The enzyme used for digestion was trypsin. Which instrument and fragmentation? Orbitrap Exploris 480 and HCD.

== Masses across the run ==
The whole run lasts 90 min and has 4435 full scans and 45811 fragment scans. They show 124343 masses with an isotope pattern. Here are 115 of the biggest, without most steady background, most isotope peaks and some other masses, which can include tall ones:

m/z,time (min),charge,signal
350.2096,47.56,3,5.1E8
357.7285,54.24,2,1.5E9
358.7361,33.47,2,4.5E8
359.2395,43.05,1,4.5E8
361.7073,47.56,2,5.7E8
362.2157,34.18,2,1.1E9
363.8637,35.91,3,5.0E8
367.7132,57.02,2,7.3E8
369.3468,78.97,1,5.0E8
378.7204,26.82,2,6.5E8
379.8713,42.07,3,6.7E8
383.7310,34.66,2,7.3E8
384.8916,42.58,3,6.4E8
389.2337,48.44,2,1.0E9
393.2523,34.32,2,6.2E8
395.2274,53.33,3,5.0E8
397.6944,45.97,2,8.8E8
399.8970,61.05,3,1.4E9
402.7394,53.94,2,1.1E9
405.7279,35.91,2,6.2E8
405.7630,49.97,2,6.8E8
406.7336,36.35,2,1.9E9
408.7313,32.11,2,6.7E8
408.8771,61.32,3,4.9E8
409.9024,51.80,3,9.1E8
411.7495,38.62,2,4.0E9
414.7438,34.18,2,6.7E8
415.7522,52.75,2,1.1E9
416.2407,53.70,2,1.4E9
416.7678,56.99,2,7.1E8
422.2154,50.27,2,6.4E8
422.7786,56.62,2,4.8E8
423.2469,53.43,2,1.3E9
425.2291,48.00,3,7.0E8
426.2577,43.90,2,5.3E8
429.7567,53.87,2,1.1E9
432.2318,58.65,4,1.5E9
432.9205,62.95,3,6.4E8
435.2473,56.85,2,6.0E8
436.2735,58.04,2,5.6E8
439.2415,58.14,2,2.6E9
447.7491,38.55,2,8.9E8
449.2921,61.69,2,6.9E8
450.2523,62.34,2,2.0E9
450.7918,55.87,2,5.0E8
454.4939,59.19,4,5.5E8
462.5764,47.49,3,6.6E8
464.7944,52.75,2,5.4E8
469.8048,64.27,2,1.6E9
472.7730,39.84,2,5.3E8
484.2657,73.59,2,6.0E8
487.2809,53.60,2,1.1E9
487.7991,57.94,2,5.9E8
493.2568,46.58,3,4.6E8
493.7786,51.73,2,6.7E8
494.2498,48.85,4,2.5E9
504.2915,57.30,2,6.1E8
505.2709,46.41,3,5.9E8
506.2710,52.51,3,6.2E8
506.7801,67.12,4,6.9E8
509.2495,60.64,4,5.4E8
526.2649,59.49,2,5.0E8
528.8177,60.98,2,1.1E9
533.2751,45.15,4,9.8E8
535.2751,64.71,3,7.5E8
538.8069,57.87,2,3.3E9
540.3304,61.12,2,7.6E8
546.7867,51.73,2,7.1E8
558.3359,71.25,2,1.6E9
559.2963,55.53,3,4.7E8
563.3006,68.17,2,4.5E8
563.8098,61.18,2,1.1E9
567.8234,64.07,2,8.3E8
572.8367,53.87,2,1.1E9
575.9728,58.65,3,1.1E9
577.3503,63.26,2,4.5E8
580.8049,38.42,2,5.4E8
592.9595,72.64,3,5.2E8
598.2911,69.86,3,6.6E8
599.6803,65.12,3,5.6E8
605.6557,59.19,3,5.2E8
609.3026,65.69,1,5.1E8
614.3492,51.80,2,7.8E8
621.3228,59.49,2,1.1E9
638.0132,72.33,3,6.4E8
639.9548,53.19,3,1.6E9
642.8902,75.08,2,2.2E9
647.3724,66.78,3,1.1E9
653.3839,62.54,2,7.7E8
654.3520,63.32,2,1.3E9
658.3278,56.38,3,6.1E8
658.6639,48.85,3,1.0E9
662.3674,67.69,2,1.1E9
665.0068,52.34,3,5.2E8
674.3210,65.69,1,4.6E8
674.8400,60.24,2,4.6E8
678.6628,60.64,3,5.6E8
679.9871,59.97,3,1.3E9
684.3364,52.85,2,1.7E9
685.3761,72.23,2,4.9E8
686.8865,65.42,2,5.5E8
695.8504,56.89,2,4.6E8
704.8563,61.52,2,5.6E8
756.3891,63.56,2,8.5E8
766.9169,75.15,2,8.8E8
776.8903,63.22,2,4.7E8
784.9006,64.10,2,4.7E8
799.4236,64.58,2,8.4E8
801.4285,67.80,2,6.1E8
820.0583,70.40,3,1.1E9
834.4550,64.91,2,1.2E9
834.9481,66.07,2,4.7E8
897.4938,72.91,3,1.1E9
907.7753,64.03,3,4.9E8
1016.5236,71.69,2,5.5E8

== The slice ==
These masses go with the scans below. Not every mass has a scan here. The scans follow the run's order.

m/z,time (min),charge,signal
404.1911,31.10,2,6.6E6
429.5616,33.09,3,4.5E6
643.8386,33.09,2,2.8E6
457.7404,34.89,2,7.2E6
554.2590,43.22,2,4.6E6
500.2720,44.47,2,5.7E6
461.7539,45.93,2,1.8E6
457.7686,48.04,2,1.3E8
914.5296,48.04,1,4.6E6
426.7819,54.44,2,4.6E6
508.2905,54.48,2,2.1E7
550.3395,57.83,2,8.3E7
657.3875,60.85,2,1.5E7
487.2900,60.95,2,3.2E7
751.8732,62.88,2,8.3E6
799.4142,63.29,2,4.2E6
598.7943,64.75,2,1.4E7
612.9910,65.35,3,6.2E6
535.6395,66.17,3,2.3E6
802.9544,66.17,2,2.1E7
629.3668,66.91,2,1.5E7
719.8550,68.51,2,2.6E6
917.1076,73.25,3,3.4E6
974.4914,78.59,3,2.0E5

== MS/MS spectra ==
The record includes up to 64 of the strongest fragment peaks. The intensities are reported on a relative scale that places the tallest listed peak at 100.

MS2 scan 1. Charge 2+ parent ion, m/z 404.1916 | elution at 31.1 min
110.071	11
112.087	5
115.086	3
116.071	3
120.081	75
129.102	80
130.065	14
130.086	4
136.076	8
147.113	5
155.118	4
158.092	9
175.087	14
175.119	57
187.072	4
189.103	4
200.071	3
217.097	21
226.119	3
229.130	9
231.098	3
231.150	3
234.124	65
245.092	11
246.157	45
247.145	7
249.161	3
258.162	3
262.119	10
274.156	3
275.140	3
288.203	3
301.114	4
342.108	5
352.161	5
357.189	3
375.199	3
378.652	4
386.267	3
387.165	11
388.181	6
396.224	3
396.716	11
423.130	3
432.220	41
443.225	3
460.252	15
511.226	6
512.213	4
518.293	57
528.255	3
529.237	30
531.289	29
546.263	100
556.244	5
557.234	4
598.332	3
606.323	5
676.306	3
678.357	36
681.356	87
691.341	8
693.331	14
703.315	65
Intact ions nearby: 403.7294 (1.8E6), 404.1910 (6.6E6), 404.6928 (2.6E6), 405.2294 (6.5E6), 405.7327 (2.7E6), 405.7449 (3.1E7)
Ions assigned:
y1 +R 175.119
y2 +A 246.157
y3 +E 375.199
y4 +G 432.220
y5 +N 546.263
y6 +F 693.331
b2 +NF 262.119
y1-17 158.092
y2-17 229.130
y3-18 357.189
y5-18 528.255
y5-17 529.237
y6-17 676.306
b2-17 245.092
a2 234.124
GE internal 187.072
NGE internal 301.114
imm R-17 112.087
imm F 120.081
Peptide call: NFNGEAR (prob. 99%)

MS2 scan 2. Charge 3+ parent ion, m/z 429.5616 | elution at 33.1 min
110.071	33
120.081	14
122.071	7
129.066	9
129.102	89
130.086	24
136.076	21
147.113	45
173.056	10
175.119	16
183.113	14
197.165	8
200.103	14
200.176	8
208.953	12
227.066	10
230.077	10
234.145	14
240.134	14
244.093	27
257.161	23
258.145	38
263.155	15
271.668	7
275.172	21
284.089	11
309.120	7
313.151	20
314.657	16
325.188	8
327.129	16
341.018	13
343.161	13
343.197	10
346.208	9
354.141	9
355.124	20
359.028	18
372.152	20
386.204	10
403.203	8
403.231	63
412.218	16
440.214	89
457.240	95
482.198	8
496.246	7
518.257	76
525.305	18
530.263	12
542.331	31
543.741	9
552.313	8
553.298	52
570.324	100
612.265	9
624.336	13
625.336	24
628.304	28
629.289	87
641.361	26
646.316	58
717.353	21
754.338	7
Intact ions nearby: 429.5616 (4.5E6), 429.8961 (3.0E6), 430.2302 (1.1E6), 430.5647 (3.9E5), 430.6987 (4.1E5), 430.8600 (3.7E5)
Ions assigned:
y1 +K 147.113
y2 +Q 275.172
y3 +A 346.208
y4 +G 403.231
y5 +D 518.257
y6 +Q 646.316
y7 +A 717.353
b3 +KVD 343.197
b4 +N 457.240
b5 +L 570.324
b6 +A 641.361
y1-18 129.102
y1-17 130.086
y2-18 257.161
y2-17 258.145
y4-17 386.204
y6-18 628.304
y6-17 629.289
y6-18^2+ 314.657
b3-18 325.188
b4-17 440.214
b5-18 552.313
b5-17 553.298
b6-17 624.336
a2 200.176
a5 542.331
GA internal 129.066
DG internal 173.056
AQ internal 200.103
DN internal 230.077
QD internal 244.093
DNL internal 343.161
AQDG internal 372.152
Peptide call: KVDNLAQDGAQK (prob. 99%)

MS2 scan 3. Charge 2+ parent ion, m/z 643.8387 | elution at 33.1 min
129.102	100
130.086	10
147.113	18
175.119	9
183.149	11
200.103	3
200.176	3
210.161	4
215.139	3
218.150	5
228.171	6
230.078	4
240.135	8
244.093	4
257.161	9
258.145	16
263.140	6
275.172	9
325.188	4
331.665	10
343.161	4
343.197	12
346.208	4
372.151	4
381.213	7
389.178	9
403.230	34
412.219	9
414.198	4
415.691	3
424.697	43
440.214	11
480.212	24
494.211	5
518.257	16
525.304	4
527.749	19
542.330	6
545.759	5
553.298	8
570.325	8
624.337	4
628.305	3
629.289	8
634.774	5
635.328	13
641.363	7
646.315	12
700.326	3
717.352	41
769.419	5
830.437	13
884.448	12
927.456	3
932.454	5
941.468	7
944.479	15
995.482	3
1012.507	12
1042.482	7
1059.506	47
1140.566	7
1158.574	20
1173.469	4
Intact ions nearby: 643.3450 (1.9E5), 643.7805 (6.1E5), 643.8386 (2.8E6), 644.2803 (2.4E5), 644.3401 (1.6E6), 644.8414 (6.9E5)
The same neutral mass as scan 2, in a different charge state and at about the same time. Recurring here: that scan's b6, y1, y2, y3, y4, y5, y6 and y7.
Ions assigned:
y1 +K 147.113
y2 +Q 275.172
y3 +A 346.208
y4 +G 403.230
y5 +D 518.257
y6 +Q 646.315
y7 +A 717.352
y8 +L 830.437
y9 +N 944.479
y10 +D 1059.506
y11 +V 1158.574
b2 +KV 228.171
b3 +D 343.197
b5 +NL 570.325
b6 +A 641.363
b7 +Q 769.419
b8 +D 884.448
b9 +G 941.468
b10 +A 1012.507
b11 +Q 1140.566
y1-18 129.102
y1-17 130.086
y2-18 257.161
y2-17 258.145
y6-18 628.305
y6-17 629.289
y7-17 700.326
y9-17 927.456
y10-17 1042.482
b2-18 210.161
b3-18 325.188
b4-17 440.214
b5-17 553.298
b6-17 624.337
b10-17 995.482
a2 200.176
a5 542.330
p-17^2+ 635.328
AQ internal 200.103
DN internal 230.078
QD internal 244.093
DNL internal 343.161
AQDG internal 372.151
DNLA internal 414.198
Peptide call: KVDNLAQDGAQK (prob. 99%)

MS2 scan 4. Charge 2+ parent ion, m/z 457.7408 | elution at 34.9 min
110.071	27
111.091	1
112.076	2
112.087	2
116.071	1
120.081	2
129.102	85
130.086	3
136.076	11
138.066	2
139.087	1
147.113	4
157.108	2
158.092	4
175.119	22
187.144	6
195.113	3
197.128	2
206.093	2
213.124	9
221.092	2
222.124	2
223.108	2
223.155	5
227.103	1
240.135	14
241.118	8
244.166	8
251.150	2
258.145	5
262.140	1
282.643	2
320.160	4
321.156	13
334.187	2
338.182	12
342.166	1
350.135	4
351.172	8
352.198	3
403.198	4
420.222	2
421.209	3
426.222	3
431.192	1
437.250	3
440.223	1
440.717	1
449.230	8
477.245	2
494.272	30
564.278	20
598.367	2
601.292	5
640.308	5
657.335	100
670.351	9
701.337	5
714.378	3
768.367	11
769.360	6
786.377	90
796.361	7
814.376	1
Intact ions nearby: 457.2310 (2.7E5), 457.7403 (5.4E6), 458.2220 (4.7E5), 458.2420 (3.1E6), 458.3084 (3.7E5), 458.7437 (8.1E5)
Ions assigned:
y1 +R 175.119
y2 +Y 338.182
y3 +V 437.250
y4 +G 494.272
y5 +Y 657.335
y6 +E 786.377
b2 +KE 258.145
b3 +Y 421.209
y1-18 157.108
y1-17 158.092
y2-17 321.156
y3-17 420.222
y4-17 477.245
y5-17 640.308
y6-18 768.367
b2-18 240.135
b2-17 241.118
b3-18 403.198
p-17^2+ 449.230
YG internal 221.092
YGV internal 320.160
EYG internal 350.135
imm R-17 112.087
imm Y 136.076
Peptide call: KEYGVYR (prob. 99%)

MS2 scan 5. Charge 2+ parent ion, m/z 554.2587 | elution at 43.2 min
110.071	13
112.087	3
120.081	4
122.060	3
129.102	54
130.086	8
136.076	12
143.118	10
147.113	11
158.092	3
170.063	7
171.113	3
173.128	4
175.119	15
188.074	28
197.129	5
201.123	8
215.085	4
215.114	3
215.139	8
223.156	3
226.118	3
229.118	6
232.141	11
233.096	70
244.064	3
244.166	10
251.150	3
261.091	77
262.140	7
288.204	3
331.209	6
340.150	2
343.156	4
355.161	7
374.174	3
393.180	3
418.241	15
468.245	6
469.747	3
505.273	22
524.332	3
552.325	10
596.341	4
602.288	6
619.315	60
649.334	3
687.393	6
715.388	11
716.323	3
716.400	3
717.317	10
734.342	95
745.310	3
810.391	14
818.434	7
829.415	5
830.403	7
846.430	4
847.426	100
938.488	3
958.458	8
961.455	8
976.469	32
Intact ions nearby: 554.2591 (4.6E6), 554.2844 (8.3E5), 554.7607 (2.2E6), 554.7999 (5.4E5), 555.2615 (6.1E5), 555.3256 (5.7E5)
Ions assigned:
y1 +R 175.119
y2 +G 232.141
y3 +V 331.209
y4 +S 418.241
y5 +S 505.273
y6 +N 619.315
y7 +D 734.342
y8 +I 847.426
y9 +E 976.469
b2 +ME 261.091
b3 +I 374.174
y1-17 158.092
y2-17 215.114
y6-17 602.288
y7-17 717.317
y8-18 829.415
y8-17 830.403
y9-18 958.458
a2 233.096
ID-28 internal 201.123
ID internal 229.118
imm R-17 112.087
Peptide call: MEIDNSSVGR (prob. 99%)

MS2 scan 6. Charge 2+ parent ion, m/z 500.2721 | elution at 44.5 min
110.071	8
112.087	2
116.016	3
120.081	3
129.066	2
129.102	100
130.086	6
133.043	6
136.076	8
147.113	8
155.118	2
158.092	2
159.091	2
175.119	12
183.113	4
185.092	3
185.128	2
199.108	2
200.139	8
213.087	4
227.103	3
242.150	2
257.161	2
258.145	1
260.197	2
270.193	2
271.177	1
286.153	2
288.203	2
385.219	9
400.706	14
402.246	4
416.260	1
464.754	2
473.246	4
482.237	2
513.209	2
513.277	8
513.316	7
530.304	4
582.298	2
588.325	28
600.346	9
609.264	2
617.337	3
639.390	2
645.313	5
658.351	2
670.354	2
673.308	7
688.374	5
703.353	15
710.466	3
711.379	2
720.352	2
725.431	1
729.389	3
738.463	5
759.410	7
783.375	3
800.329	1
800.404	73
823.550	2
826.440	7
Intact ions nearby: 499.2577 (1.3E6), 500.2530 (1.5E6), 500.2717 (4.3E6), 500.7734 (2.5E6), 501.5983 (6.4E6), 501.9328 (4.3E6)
Ions assigned:
y1 +R 175.119
y2 +I 288.203
y3 +N 402.246
y4 +W 588.325
y5 +D 703.353
y6 +P 800.404
y6^2+ 400.706
y7^2+ +K 464.754
b2 +AK 200.139
y1-17 158.092
y2-18 270.193
y2-17 271.177
y3-17 385.219
y4-17^2+ 286.153
y6-17 783.375
b2-17 183.113
PDWN internal 513.209
imm R-17 112.087
imm W 159.091
Peptide call: AKPDWNIR (prob. 99%)
Probable co-eluting peptide: GAIAASLNQR, 2+, precursor 500.78. Ions: b2 129.066, b3 242.150, y4 530.304, y5 617.337, y6 688.374, y7 759.410, b9 826.440

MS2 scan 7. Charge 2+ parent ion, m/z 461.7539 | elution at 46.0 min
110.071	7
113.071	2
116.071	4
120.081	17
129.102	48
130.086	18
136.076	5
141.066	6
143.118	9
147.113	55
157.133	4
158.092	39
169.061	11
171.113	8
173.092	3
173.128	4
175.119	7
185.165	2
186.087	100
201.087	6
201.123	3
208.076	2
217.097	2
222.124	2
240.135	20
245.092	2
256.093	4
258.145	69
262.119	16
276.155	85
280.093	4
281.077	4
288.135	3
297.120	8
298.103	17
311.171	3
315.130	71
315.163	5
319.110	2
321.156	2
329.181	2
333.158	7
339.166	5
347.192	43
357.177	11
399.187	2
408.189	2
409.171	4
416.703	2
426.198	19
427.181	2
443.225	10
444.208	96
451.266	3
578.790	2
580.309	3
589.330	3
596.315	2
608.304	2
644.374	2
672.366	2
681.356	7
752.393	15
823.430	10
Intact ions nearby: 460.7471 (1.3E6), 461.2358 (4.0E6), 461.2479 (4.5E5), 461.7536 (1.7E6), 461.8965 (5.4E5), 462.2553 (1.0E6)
Ions assigned:
y1 +R 175.119
y3 +LY 451.266
y4 +E 580.309
y5 +T 681.356
y6 +A 752.393
y7 +A 823.430
b2 +VA 171.113
y1-17 158.092
y2-17 321.156
a2 143.118
imm Y 136.076
Peptide call: VAATELYR (prob. 90%)

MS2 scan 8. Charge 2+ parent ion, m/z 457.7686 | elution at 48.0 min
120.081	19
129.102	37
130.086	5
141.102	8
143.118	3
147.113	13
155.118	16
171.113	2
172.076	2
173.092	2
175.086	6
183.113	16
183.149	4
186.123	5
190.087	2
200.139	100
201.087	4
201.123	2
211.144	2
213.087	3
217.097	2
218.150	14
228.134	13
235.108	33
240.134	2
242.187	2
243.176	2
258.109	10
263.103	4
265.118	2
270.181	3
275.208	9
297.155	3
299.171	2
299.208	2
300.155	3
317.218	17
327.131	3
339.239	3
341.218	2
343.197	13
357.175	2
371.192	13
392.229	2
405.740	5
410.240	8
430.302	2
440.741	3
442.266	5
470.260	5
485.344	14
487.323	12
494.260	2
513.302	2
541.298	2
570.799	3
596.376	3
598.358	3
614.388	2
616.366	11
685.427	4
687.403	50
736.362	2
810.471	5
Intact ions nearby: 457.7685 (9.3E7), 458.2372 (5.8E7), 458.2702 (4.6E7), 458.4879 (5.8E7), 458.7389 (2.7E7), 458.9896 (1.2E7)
Ions assigned:
y1 +K 147.113
y2 +A 218.150
y3 +V 317.218
y4 +I 430.302
y5 +G 487.323
y6 +E 616.366
y7 +A 687.403
b2 +NI 228.134
b3 +A 299.171
y1-18 129.102
y1-17 130.086
y2-17 201.123
y3-18 299.208
y6-18 598.358
a2 200.139
GI-28 internal 143.118
GI internal 171.113
AE-28 internal 173.092
AE internal 201.087
AEG internal 258.109
GIV internal 270.181
EGI internal 300.155
GIVA internal 341.218
IAEG internal 371.192
Peptide call: NIAEGIVAK (prob. 99%)

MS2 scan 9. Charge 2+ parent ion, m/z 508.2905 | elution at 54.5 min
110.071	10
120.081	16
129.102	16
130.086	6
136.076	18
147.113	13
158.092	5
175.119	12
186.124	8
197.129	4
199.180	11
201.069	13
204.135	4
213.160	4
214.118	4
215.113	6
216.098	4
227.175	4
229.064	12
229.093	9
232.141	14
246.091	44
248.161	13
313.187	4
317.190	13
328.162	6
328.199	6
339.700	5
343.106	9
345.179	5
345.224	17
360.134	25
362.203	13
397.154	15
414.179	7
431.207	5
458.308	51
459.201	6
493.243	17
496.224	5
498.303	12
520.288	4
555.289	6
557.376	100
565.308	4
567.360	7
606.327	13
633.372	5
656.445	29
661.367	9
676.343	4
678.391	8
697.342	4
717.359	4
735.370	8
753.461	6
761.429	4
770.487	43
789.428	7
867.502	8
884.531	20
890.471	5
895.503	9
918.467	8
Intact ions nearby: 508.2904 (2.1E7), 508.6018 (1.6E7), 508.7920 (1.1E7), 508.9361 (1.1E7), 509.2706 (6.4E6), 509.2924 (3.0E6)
Ions assigned:
y1 +R 175.119
y2 +G 232.141
y3 +I 345.224
y4 +L 458.308
y5 +V 557.376
y6 +V 656.445
y7 +N 770.487
y8 +N 884.531
b2 +MN 246.091
b3 +N 360.134
b4 +V 459.201
y1-17 158.092
y2-17 215.113
y3-17 328.199
y7-17 753.461
y8-17 867.502
b2-17 229.064
b3-17 343.106
a4 431.207
NV-28 internal 186.124
LI-28 internal 199.180
VL internal 213.160
NV internal 214.118
LI internal 227.175
NN internal 229.093
NVV internal 313.187
NNV internal 328.162
Peptide call: MNNVVLIGR (prob. 99%)

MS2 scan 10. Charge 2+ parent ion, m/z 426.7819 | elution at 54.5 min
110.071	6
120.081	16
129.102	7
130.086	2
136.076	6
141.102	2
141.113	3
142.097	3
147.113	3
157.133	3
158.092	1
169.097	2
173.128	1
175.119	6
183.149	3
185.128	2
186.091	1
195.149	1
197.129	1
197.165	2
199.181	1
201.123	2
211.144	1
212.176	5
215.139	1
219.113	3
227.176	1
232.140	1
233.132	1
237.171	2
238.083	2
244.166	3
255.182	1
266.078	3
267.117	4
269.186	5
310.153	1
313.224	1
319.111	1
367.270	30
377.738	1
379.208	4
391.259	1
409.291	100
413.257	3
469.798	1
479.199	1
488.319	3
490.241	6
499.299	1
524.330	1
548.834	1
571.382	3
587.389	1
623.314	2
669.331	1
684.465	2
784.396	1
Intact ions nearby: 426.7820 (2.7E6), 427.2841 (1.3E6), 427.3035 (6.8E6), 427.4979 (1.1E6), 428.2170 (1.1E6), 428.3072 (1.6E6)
Ions assigned:
y1 +K 147.113
y2 +P 244.166
y5 +LLT 571.382
y6 +I 684.465
y7^2+ +P 391.259
b2 +AP 169.097
y1-18 129.102
y1-17 130.086
a2 141.102
Peptide call: APILLTPK (prob. 90%)

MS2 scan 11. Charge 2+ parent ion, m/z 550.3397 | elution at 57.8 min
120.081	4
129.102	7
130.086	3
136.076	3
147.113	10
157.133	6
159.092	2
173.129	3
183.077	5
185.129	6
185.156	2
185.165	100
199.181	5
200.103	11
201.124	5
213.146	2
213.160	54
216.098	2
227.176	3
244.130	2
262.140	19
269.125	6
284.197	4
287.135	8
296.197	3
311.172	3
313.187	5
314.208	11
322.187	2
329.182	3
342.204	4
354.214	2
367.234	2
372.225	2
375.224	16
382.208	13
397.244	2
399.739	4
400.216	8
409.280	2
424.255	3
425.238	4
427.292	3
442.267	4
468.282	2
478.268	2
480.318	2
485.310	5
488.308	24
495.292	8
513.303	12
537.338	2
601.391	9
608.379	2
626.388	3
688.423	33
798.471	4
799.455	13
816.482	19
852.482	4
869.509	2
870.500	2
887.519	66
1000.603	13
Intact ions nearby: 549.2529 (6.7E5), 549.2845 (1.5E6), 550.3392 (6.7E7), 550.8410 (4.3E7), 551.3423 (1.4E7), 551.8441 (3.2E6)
Ions assigned:
y1 +K 147.113
y2 +D 262.140
y3 +I 375.224
y4 +L 488.308
y5 +I 601.391
y6 +S 688.423
y7 +Q 816.482
y8 +A 887.519
y9 +L 1000.603
b2 +VL 213.160
b3 +A 284.197
y1-18 129.102
y1-17 130.086
y2-18 244.130
y7-18 798.471
y7-17 799.455
y7-18^2+ 399.739
y8-18 869.509
y8-17 870.500
a2 185.165
LA-28 internal 157.133
SI-28 internal 173.129
LA internal 185.129
IL-28 internal 199.181
AQ internal 200.103
SI internal 201.124
QS internal 216.098
IL internal 227.176
AQS-18 internal 269.125
AQS internal 287.135
SIL-18 internal 296.197
QSI-18 internal 311.172
LAQ internal 313.187
SIL internal 314.208
QSI internal 329.182
LID internal 342.204
LAQS internal 400.216
SILI internal 427.292
QSIL internal 442.267
Peptide call: VLAQSILIDK (prob. 99%)

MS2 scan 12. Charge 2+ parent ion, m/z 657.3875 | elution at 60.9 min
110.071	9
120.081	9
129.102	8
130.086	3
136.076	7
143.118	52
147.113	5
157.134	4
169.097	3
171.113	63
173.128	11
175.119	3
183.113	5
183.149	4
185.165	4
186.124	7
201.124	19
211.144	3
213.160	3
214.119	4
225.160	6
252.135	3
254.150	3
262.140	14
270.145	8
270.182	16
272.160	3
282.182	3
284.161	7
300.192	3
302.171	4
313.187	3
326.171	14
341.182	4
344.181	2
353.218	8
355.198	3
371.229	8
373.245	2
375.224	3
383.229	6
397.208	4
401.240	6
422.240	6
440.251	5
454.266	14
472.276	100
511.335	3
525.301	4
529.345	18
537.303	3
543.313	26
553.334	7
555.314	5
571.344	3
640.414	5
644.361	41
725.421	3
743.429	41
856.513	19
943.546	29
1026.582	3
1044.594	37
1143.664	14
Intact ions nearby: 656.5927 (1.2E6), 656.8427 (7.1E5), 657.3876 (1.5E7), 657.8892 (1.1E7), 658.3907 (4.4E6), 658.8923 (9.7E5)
Ions assigned:
y1 +K 147.113
y2 +D 262.140
y3 +L 375.224
y4 +P 472.276
y5 +A 543.313
y6 +T 644.361
y7 +V 743.429
y8 +L 856.513
y9 +S 943.546
y10 +T 1044.594
y11 +V 1143.664
b2 +AV 171.113
b3 +V 270.182
b4 +T 371.229
b6 +SL 571.344
y1-18 129.102
y1-17 130.086
y4-18 454.266
y5-18 525.301
y7-18 725.421
y10-18 1026.582
b4-18 353.218
b5-18 440.251
b6-18 553.334
a2 143.118
AP internal 169.097
VT-28 internal 173.128
VT-18 internal 183.113
PL-28 internal 183.149
LV-28 internal 185.165
VT internal 201.124
PL internal 211.144
LV internal 213.160
TAP-18 internal 252.135
VTA-18 internal 254.150
TAP internal 270.145
VTA internal 272.160
APL internal 282.182
TSL-18 internal 284.161
VVT internal 300.192
TSL internal 302.171
PLD internal 326.171
TAPL internal 383.229
APLD internal 397.208
VTSL internal 401.240
Peptide call: AVVTSLVTAPLDK (prob. 99%)

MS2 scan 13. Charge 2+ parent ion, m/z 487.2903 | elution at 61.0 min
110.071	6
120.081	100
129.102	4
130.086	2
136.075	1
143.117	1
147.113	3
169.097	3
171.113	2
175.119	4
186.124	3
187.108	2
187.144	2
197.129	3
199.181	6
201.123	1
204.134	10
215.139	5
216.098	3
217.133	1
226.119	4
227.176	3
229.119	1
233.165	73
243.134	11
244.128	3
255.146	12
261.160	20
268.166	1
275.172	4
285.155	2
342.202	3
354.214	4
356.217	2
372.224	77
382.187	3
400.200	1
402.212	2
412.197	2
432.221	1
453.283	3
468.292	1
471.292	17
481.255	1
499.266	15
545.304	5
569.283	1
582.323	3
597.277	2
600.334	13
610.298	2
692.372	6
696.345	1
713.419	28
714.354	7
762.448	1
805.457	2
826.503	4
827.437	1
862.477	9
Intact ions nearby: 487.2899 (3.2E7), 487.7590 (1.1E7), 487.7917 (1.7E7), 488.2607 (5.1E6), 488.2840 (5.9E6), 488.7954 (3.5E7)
Ions assigned:
y1 +K 147.113
y2 +G 204.134
y3 +A 275.172
y4 +P 372.224
y5 +V 471.292
y6 +E 600.334
y7 +L 713.419
y8 +L 826.503
b2 +FL 261.160
y1-18 129.102
y1-17 130.086
y2-18 186.124
y2-17 187.108
y4-18 354.214
y6-18 582.323
a2 233.165
PA internal 169.097
VP internal 197.129
LL-28 internal 199.181
EV-28 internal 201.123
LE-28 internal 215.139
PAG internal 226.119
LL internal 227.176
EV internal 229.119
LE internal 243.134
VPA internal 268.166
LEV internal 342.202
LLE internal 356.217
imm F 120.081
Peptide call: FLLEVPAGK (prob. 99%)

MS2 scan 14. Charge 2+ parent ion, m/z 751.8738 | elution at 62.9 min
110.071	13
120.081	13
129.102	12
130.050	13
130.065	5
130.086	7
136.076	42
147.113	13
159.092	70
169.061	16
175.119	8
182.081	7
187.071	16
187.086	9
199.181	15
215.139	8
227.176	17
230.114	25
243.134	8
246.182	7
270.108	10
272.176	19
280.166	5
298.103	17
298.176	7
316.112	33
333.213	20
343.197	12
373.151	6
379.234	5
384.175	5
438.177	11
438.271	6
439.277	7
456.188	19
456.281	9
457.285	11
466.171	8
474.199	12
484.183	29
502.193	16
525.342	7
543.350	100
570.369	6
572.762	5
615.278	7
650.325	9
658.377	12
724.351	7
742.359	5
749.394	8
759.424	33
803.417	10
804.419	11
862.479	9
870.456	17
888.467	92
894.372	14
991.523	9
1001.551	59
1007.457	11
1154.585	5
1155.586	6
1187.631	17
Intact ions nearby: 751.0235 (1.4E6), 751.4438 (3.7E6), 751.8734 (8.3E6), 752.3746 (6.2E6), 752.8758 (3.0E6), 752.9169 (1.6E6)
Ions assigned:
y1 +K 147.113
y2 +V 246.182
y3 +S 333.213
y5 +PL 543.350
y6 +D 658.377
y7 +T 759.424
y8 +E 888.467
y9 +I 1001.551
y10 +W 1187.631
b2 +EG 187.071
b3 +E 316.112
b4 +W 502.193
b5 +I 615.278
y1-18 129.102
y1-17 130.086
y5-18 525.342
y8-18 870.456
y11-17^2+ 650.325
b2-18 169.061
b3-18 298.103
b4-18 484.183
a4 474.199
IE-28 internal 215.139
IE internal 243.134
PLS-18 internal 280.166
PLS internal 298.176
GEW internal 373.151
imm W 159.092
Peptide call: EGEWIETDPLSVK (prob. 99%)
Probable co-eluting peptide: SSATYELVFDNVR, 2+, precursor 750.87. Ions: y1 175.119, y6 749.394, y7 862.479, y8 991.523, y9 1154.585

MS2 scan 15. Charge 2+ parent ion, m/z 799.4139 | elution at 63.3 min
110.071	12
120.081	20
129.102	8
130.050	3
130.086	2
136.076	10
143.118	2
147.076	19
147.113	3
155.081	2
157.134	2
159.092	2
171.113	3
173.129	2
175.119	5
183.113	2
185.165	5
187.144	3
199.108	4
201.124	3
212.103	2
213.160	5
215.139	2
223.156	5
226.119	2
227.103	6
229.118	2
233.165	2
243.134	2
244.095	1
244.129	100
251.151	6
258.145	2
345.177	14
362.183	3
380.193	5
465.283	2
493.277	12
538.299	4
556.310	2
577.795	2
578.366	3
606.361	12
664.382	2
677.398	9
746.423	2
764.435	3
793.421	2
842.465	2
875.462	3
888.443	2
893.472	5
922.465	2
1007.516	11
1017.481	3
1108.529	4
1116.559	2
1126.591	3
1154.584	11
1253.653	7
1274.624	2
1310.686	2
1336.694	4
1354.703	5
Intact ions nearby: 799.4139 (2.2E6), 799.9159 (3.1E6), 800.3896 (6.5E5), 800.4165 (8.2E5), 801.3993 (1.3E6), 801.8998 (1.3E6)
Ions assigned:
y1 +Q 147.076
y2 +P 244.129
y3 +T 345.177
b2 +HI 251.151
b3 +E 380.193
b4 +L 493.277
b5 +I 606.361
b6 +A 677.398
b7 +S 764.435
b8 +E 893.472
b9 +N 1007.516
b10 +F 1154.584
b10^2+ 577.795
b11 +V 1253.653
b12 +T 1354.703
y1-17 130.050
y2-18 226.119
y2-17 227.103
b3-18 362.183
b7-18 746.423
b8-18 875.462
b12-18 1336.694
a2 223.156
a4 465.283
a5 578.366
a10 1126.591
TP-28 internal 171.113
VT-28 internal 173.129
VT-18 internal 183.113
TP internal 199.108
VT internal 201.124
IE-28 internal 215.139
IE internal 243.134
EN internal 244.095
imm H 110.071
imm F 120.081
Peptide call: HIELIASENFVTPQ (prob. 99%)

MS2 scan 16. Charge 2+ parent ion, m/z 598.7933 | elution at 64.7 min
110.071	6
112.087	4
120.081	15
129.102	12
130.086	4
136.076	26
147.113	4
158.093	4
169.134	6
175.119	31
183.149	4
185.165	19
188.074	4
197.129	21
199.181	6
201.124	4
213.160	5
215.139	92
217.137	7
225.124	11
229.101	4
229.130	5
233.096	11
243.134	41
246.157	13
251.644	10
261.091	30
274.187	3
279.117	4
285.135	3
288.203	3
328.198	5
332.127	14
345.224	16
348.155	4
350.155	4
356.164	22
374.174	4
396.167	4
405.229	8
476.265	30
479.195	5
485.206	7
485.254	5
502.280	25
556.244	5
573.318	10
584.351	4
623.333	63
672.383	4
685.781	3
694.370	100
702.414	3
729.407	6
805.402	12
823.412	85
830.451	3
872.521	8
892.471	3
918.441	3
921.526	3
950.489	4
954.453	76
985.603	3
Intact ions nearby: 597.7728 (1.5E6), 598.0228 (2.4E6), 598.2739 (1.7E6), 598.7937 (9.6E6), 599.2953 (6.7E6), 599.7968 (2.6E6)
Ions assigned:
y1 +R 175.119
y2 +A 246.157
y3 +V 345.224
y4 +M 476.265
y5 +F 623.333
y6 +A 694.370
y7 +E 823.412
y8 +M 954.453
b2 +EL 243.134
b3 +M 374.174
y1-17 158.093
y2-17 229.130
y3-17 328.198
y7-18 805.402
b2-18 225.124
b3-18 356.164
b4-18 485.206
b5-18 556.244
a2 215.139
ME-28 internal 233.096
ME internal 261.091
FM internal 279.117
MEA internal 332.127
EAF internal 348.155
AFM internal 350.155
MEAF internal 479.195
imm R-17 112.087
imm F 120.081
Peptide call: ELMEAFMVAR (prob. 99%)

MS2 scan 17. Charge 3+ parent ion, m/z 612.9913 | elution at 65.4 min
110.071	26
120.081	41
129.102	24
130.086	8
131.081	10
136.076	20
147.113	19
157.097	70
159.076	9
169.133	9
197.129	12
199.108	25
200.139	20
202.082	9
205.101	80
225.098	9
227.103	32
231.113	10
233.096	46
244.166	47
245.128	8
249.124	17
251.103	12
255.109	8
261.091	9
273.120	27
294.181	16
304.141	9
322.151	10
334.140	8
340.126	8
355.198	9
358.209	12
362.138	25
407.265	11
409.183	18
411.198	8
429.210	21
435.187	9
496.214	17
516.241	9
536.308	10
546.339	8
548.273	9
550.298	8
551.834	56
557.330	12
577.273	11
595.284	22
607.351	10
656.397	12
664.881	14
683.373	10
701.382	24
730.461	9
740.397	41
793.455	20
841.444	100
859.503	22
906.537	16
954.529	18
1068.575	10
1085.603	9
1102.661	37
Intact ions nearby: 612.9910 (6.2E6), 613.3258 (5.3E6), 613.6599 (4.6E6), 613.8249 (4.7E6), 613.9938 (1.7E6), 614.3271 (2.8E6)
Ions assigned:
y1 +K 147.113
y2 +P 244.166
y5 +AIE 557.330
y6 +V 656.397
y7 +H 793.455
y8 +I 906.537
y10 +PV 1102.661
y10^2+ 551.834
y12^2+ +PE 664.881
b2 +TM 233.096
b3 +E 362.138
y1-18 129.102
y1-17 130.086
y3-18 355.198
y11-18^2+ 607.351
a2 205.101
a3 334.140
PEPVI internal 536.308
PVIHV internal 546.339
imm H 110.071
imm F 120.081
Peptide call: TMEFPEPVIHVAIEPK (prob. 99%)

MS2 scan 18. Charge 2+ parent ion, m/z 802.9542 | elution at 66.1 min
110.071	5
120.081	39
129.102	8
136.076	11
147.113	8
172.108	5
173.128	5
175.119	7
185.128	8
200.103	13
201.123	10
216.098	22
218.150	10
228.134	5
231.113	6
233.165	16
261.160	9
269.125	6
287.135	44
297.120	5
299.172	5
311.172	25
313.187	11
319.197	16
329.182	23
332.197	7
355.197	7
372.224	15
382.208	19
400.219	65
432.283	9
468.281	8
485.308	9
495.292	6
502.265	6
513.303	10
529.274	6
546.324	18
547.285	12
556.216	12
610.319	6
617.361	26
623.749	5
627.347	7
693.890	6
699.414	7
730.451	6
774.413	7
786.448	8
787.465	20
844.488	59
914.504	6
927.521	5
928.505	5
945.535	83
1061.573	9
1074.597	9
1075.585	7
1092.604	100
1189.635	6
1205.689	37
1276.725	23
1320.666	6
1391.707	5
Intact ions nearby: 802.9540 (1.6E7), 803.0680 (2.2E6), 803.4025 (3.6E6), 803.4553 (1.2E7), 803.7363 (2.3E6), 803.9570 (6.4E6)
Ions assigned:
y1 +K 147.113
y2 +A 218.150
y3 +T 319.197
y4 +L 432.283
y5 +N 546.324
y6 +A 617.361
y7 +I 730.451
y8 +G 787.465
y9 +G 844.488
y10 +T 945.535
y11 +F 1092.604
y12 +L 1205.689
y13 +A 1276.725
b2 +IS 201.123
b3 +Q 329.182
b4 +A 400.219
b5 +L 513.303
y1-18 129.102
y10-18 927.521
y10-17 928.505
y11-18 1074.597
y11-17 1075.585
y14-18^2+ 693.890
b3-18 311.172
b4-18 382.208
b5-18 495.292
a2 173.128
a4 372.224
a5 485.308
QA-28 internal 172.108
AL internal 185.128
QA internal 200.103
SQ internal 216.098
NL internal 228.134
LF-28 internal 233.165
LF internal 261.160
SQA-18 internal 269.125
SQA internal 287.135
IAN internal 299.172
QAL internal 313.187
ALF internal 332.197
imm F 120.081
Peptide call: ISQALFTGGIANLTAK (prob. 99%)

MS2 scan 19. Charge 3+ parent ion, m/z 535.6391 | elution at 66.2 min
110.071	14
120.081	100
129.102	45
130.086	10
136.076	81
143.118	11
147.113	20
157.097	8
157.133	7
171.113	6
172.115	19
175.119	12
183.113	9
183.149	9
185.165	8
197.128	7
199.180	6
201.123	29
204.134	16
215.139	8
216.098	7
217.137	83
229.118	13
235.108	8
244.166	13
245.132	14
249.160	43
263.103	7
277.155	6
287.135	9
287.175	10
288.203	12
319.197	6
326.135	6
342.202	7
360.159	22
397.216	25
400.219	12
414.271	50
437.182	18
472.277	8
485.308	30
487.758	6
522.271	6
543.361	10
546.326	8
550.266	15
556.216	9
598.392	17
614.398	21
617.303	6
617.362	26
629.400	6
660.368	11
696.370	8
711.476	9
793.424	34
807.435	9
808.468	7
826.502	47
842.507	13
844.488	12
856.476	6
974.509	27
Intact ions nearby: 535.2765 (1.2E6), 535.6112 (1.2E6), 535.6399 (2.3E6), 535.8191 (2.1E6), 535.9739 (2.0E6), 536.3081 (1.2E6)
Same neutral mass as scan 18, at another charge and at about the same time. The peaks in common include scan 18's b2, b4, y1, y3, y5, y6 and y9.
Ions assigned:
y1 +K 147.113
y3 +TA 319.197
y5 +NL 546.326
y6 +A 617.362
y9 +GGI 844.488
b2 +IS 201.123
b4 +QA 400.219
b6 +LF 660.368
y1-18 129.102
y1-17 130.086
y4-18 414.271
b2-18 183.113
TGG internal 216.098
SQA internal 287.135
imm F 120.081
Peptide call: ISQALFTGGIANLTAK (prob. 99%)

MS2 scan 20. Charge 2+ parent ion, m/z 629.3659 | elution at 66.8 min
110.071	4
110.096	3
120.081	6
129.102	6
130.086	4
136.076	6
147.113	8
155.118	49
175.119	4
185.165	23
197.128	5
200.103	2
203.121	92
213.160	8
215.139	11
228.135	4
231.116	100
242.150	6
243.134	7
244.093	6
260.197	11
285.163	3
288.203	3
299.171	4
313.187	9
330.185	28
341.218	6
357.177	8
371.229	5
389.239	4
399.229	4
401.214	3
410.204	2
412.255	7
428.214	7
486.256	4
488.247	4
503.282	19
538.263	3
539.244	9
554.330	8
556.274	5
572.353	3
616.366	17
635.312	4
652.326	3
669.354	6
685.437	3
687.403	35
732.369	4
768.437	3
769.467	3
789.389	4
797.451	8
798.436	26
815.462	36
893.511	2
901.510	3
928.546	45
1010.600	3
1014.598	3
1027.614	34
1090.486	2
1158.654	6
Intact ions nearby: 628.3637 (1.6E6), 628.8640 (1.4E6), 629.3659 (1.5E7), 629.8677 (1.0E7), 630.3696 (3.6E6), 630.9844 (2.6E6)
Ions assigned:
y1 +K 147.113
y2 +L 260.197
y3 +E 389.239
y4 +N 503.282
y5 +L 616.366
y6 +A 687.403
y7 +Q 815.462
y8 +I 928.546
y9 +V 1027.614
y10 +M 1158.654
b2 +VM 231.116
b3 +V 330.185
y1-18 129.102
y1-17 130.086
y3-18 371.229
y4-17 486.256
y7-18 797.451
y7-17 798.436
y7-18^2+ 399.229
a2 203.121
QA internal 200.103
EL-28 internal 215.139
LN internal 228.135
IQ internal 242.150
EL internal 243.134
NE internal 244.093
ALN internal 299.171
IQA internal 313.187
VIQ internal 341.218
LNE internal 357.177
VIQA internal 412.255
ALNE internal 428.214
Peptide call: VMVIQALNELK (prob. 99%)
Probable co-eluting peptide: VIDVANALDGEGPFSPER, 3+, precursor 629.32. Ions: y1 175.119, b2 213.160, y3 401.214, y4 488.247, y5 635.312, y6 732.369, y7 789.389, y10 1090.486

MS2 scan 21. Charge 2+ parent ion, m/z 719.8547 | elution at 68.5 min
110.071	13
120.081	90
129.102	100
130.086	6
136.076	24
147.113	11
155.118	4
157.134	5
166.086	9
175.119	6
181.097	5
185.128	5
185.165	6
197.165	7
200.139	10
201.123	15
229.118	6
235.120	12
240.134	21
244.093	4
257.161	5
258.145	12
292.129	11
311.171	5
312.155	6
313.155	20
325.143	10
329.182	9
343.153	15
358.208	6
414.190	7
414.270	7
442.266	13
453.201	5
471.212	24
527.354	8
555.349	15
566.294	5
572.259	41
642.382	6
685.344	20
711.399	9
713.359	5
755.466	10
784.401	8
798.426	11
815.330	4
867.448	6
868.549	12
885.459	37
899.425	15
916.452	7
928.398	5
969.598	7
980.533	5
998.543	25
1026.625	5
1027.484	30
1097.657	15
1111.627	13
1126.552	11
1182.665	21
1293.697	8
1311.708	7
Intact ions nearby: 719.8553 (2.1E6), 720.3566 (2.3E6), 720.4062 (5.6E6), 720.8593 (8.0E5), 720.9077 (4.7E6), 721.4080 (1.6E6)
Ions assigned:
y1 +F 166.086
y2 +F 313.155
b5 566.294
b6 +F 713.359
b7 +A 784.401
b8 +D 899.425
b9 +Q 1027.484
b10 +V 1126.552
a2 185.165
imm H 110.071
imm F 120.081
Peptide call: LVEHSFADQVFF (prob. 95%)

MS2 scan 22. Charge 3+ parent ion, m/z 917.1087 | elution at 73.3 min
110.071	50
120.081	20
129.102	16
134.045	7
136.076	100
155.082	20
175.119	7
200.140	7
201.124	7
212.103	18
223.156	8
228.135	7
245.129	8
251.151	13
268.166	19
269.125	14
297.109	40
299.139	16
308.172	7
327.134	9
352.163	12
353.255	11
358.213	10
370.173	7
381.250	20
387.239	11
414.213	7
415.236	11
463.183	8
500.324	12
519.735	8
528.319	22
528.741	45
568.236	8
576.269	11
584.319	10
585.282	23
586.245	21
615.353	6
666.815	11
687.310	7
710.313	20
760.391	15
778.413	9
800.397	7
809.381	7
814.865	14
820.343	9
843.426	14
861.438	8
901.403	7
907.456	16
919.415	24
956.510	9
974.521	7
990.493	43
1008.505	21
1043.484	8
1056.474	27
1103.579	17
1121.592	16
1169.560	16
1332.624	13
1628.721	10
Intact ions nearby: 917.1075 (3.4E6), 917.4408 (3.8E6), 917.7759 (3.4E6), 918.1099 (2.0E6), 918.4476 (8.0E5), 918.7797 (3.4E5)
Ions assigned:
y1 +D 134.045
y2 +Y 297.109
y5 +HIY 710.313
y6 +V 809.381
y8 +YA 1043.484
y15 1628.721
y15^2+ 814.865
b2 +FP 245.129
b4 +GL 415.236
b5 +I 528.319
b6 +S 615.353
b7 +Y 778.413
b8 +E 907.456
b9 +T 1008.505
b10 +L 1121.592
b9-18 990.493
b10-18 1103.579
a4 387.239
a5 500.324
PG internal 155.082
IS internal 201.124
PGG internal 212.103
HI-28 internal 223.156
HI internal 251.151
PGL internal 268.166
PGGG internal 269.125
YY-28 internal 299.139
AVH internal 308.172
YY internal 327.134
PGGGT internal 370.173
PGLI internal 381.250
HIY internal 414.213
imm H 110.071
imm F 120.081
imm Y 136.076
Peptide call: FPGLISYETLPGGGTTDYAVHIYYD (prob. 99%)

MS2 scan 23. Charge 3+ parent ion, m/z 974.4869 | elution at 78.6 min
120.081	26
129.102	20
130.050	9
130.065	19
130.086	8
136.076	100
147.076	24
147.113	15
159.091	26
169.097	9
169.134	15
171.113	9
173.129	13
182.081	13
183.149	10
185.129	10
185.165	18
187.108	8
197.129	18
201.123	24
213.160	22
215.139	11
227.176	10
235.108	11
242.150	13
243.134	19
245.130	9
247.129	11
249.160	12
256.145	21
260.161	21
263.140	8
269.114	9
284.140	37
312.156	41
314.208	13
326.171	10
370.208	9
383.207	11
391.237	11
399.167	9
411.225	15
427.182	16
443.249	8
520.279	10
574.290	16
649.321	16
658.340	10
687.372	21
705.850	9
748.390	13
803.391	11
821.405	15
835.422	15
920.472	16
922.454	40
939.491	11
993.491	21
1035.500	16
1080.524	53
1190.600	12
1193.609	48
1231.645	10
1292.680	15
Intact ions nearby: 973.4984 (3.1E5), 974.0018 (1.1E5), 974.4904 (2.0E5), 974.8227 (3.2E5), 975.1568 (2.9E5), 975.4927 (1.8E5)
Ions assigned:
y1 +K 147.113
y3 +ML 391.237
y4 +E 520.279
y5 +E 649.321
y6 +V 748.390
y7 +S 835.422
y8 +S 922.454
y9 +A 993.491
y10 +S 1080.524
y11 +L 1193.609
y12 +V 1292.680
b2 +SL 201.123
b3 +L 314.208
b4 +E 443.249
b6 +SQ 658.340
b7 +Y 821.405
b8 +V 920.472
b9 +D 1035.500
y1-18 129.102
y1-17 130.086
b7-18 803.391
a2 173.129
SV-18 internal 169.097
PV-28 internal 169.134
VL-28 internal 185.165
SV internal 187.108
PV internal 197.129
VL internal 213.160
LE-28 internal 215.139
LL internal 227.176
LE internal 243.134
ML internal 245.130
PW-28 internal 256.145
YV internal 263.140
PW internal 284.140
VDP internal 312.156
PWV internal 383.207
DPW internal 399.167
VDPV internal 411.225
DPVD internal 427.182
imm Y 136.076
imm W 159.091
Peptide call: SLLESQYVDPVDPWVLSASSVEEMLK (prob. 99%)

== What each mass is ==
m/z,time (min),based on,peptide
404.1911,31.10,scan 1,NFNGEAR
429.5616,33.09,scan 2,KVDNLAQDGAQK
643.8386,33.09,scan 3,KVDNLAQDGAQK
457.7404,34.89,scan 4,KEYGVYR
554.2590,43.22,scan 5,MEIDNSSVGR
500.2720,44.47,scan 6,AKPDWNIR
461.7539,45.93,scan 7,VAATELYR
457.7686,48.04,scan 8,NIAEGIVAK
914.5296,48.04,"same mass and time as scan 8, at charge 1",NIAEGIVAK
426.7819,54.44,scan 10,APILLTPK
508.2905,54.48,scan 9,MNNVVLIGR
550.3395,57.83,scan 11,VLAQSILIDK
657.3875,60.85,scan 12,AVVTSLVTAPLDK
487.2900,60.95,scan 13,FLLEVPAGK
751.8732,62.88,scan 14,EGEWIETDPLSVK
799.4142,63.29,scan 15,HIELIASENFVTPQ
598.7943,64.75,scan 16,ELMEAFMVAR
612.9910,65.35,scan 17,TMEFPEPVIHVAIEPK
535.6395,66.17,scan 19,ISQALFTGGIANLTAK
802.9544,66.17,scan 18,ISQALFTGGIANLTAK
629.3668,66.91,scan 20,VMVIQALNELK
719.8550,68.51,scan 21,LVEHSFADQVFF
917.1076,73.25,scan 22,FPGLISYETLPGGGTTDYAVHIYYD
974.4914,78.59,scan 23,SLLESQYVDPVDPWVLSASSVEEMLK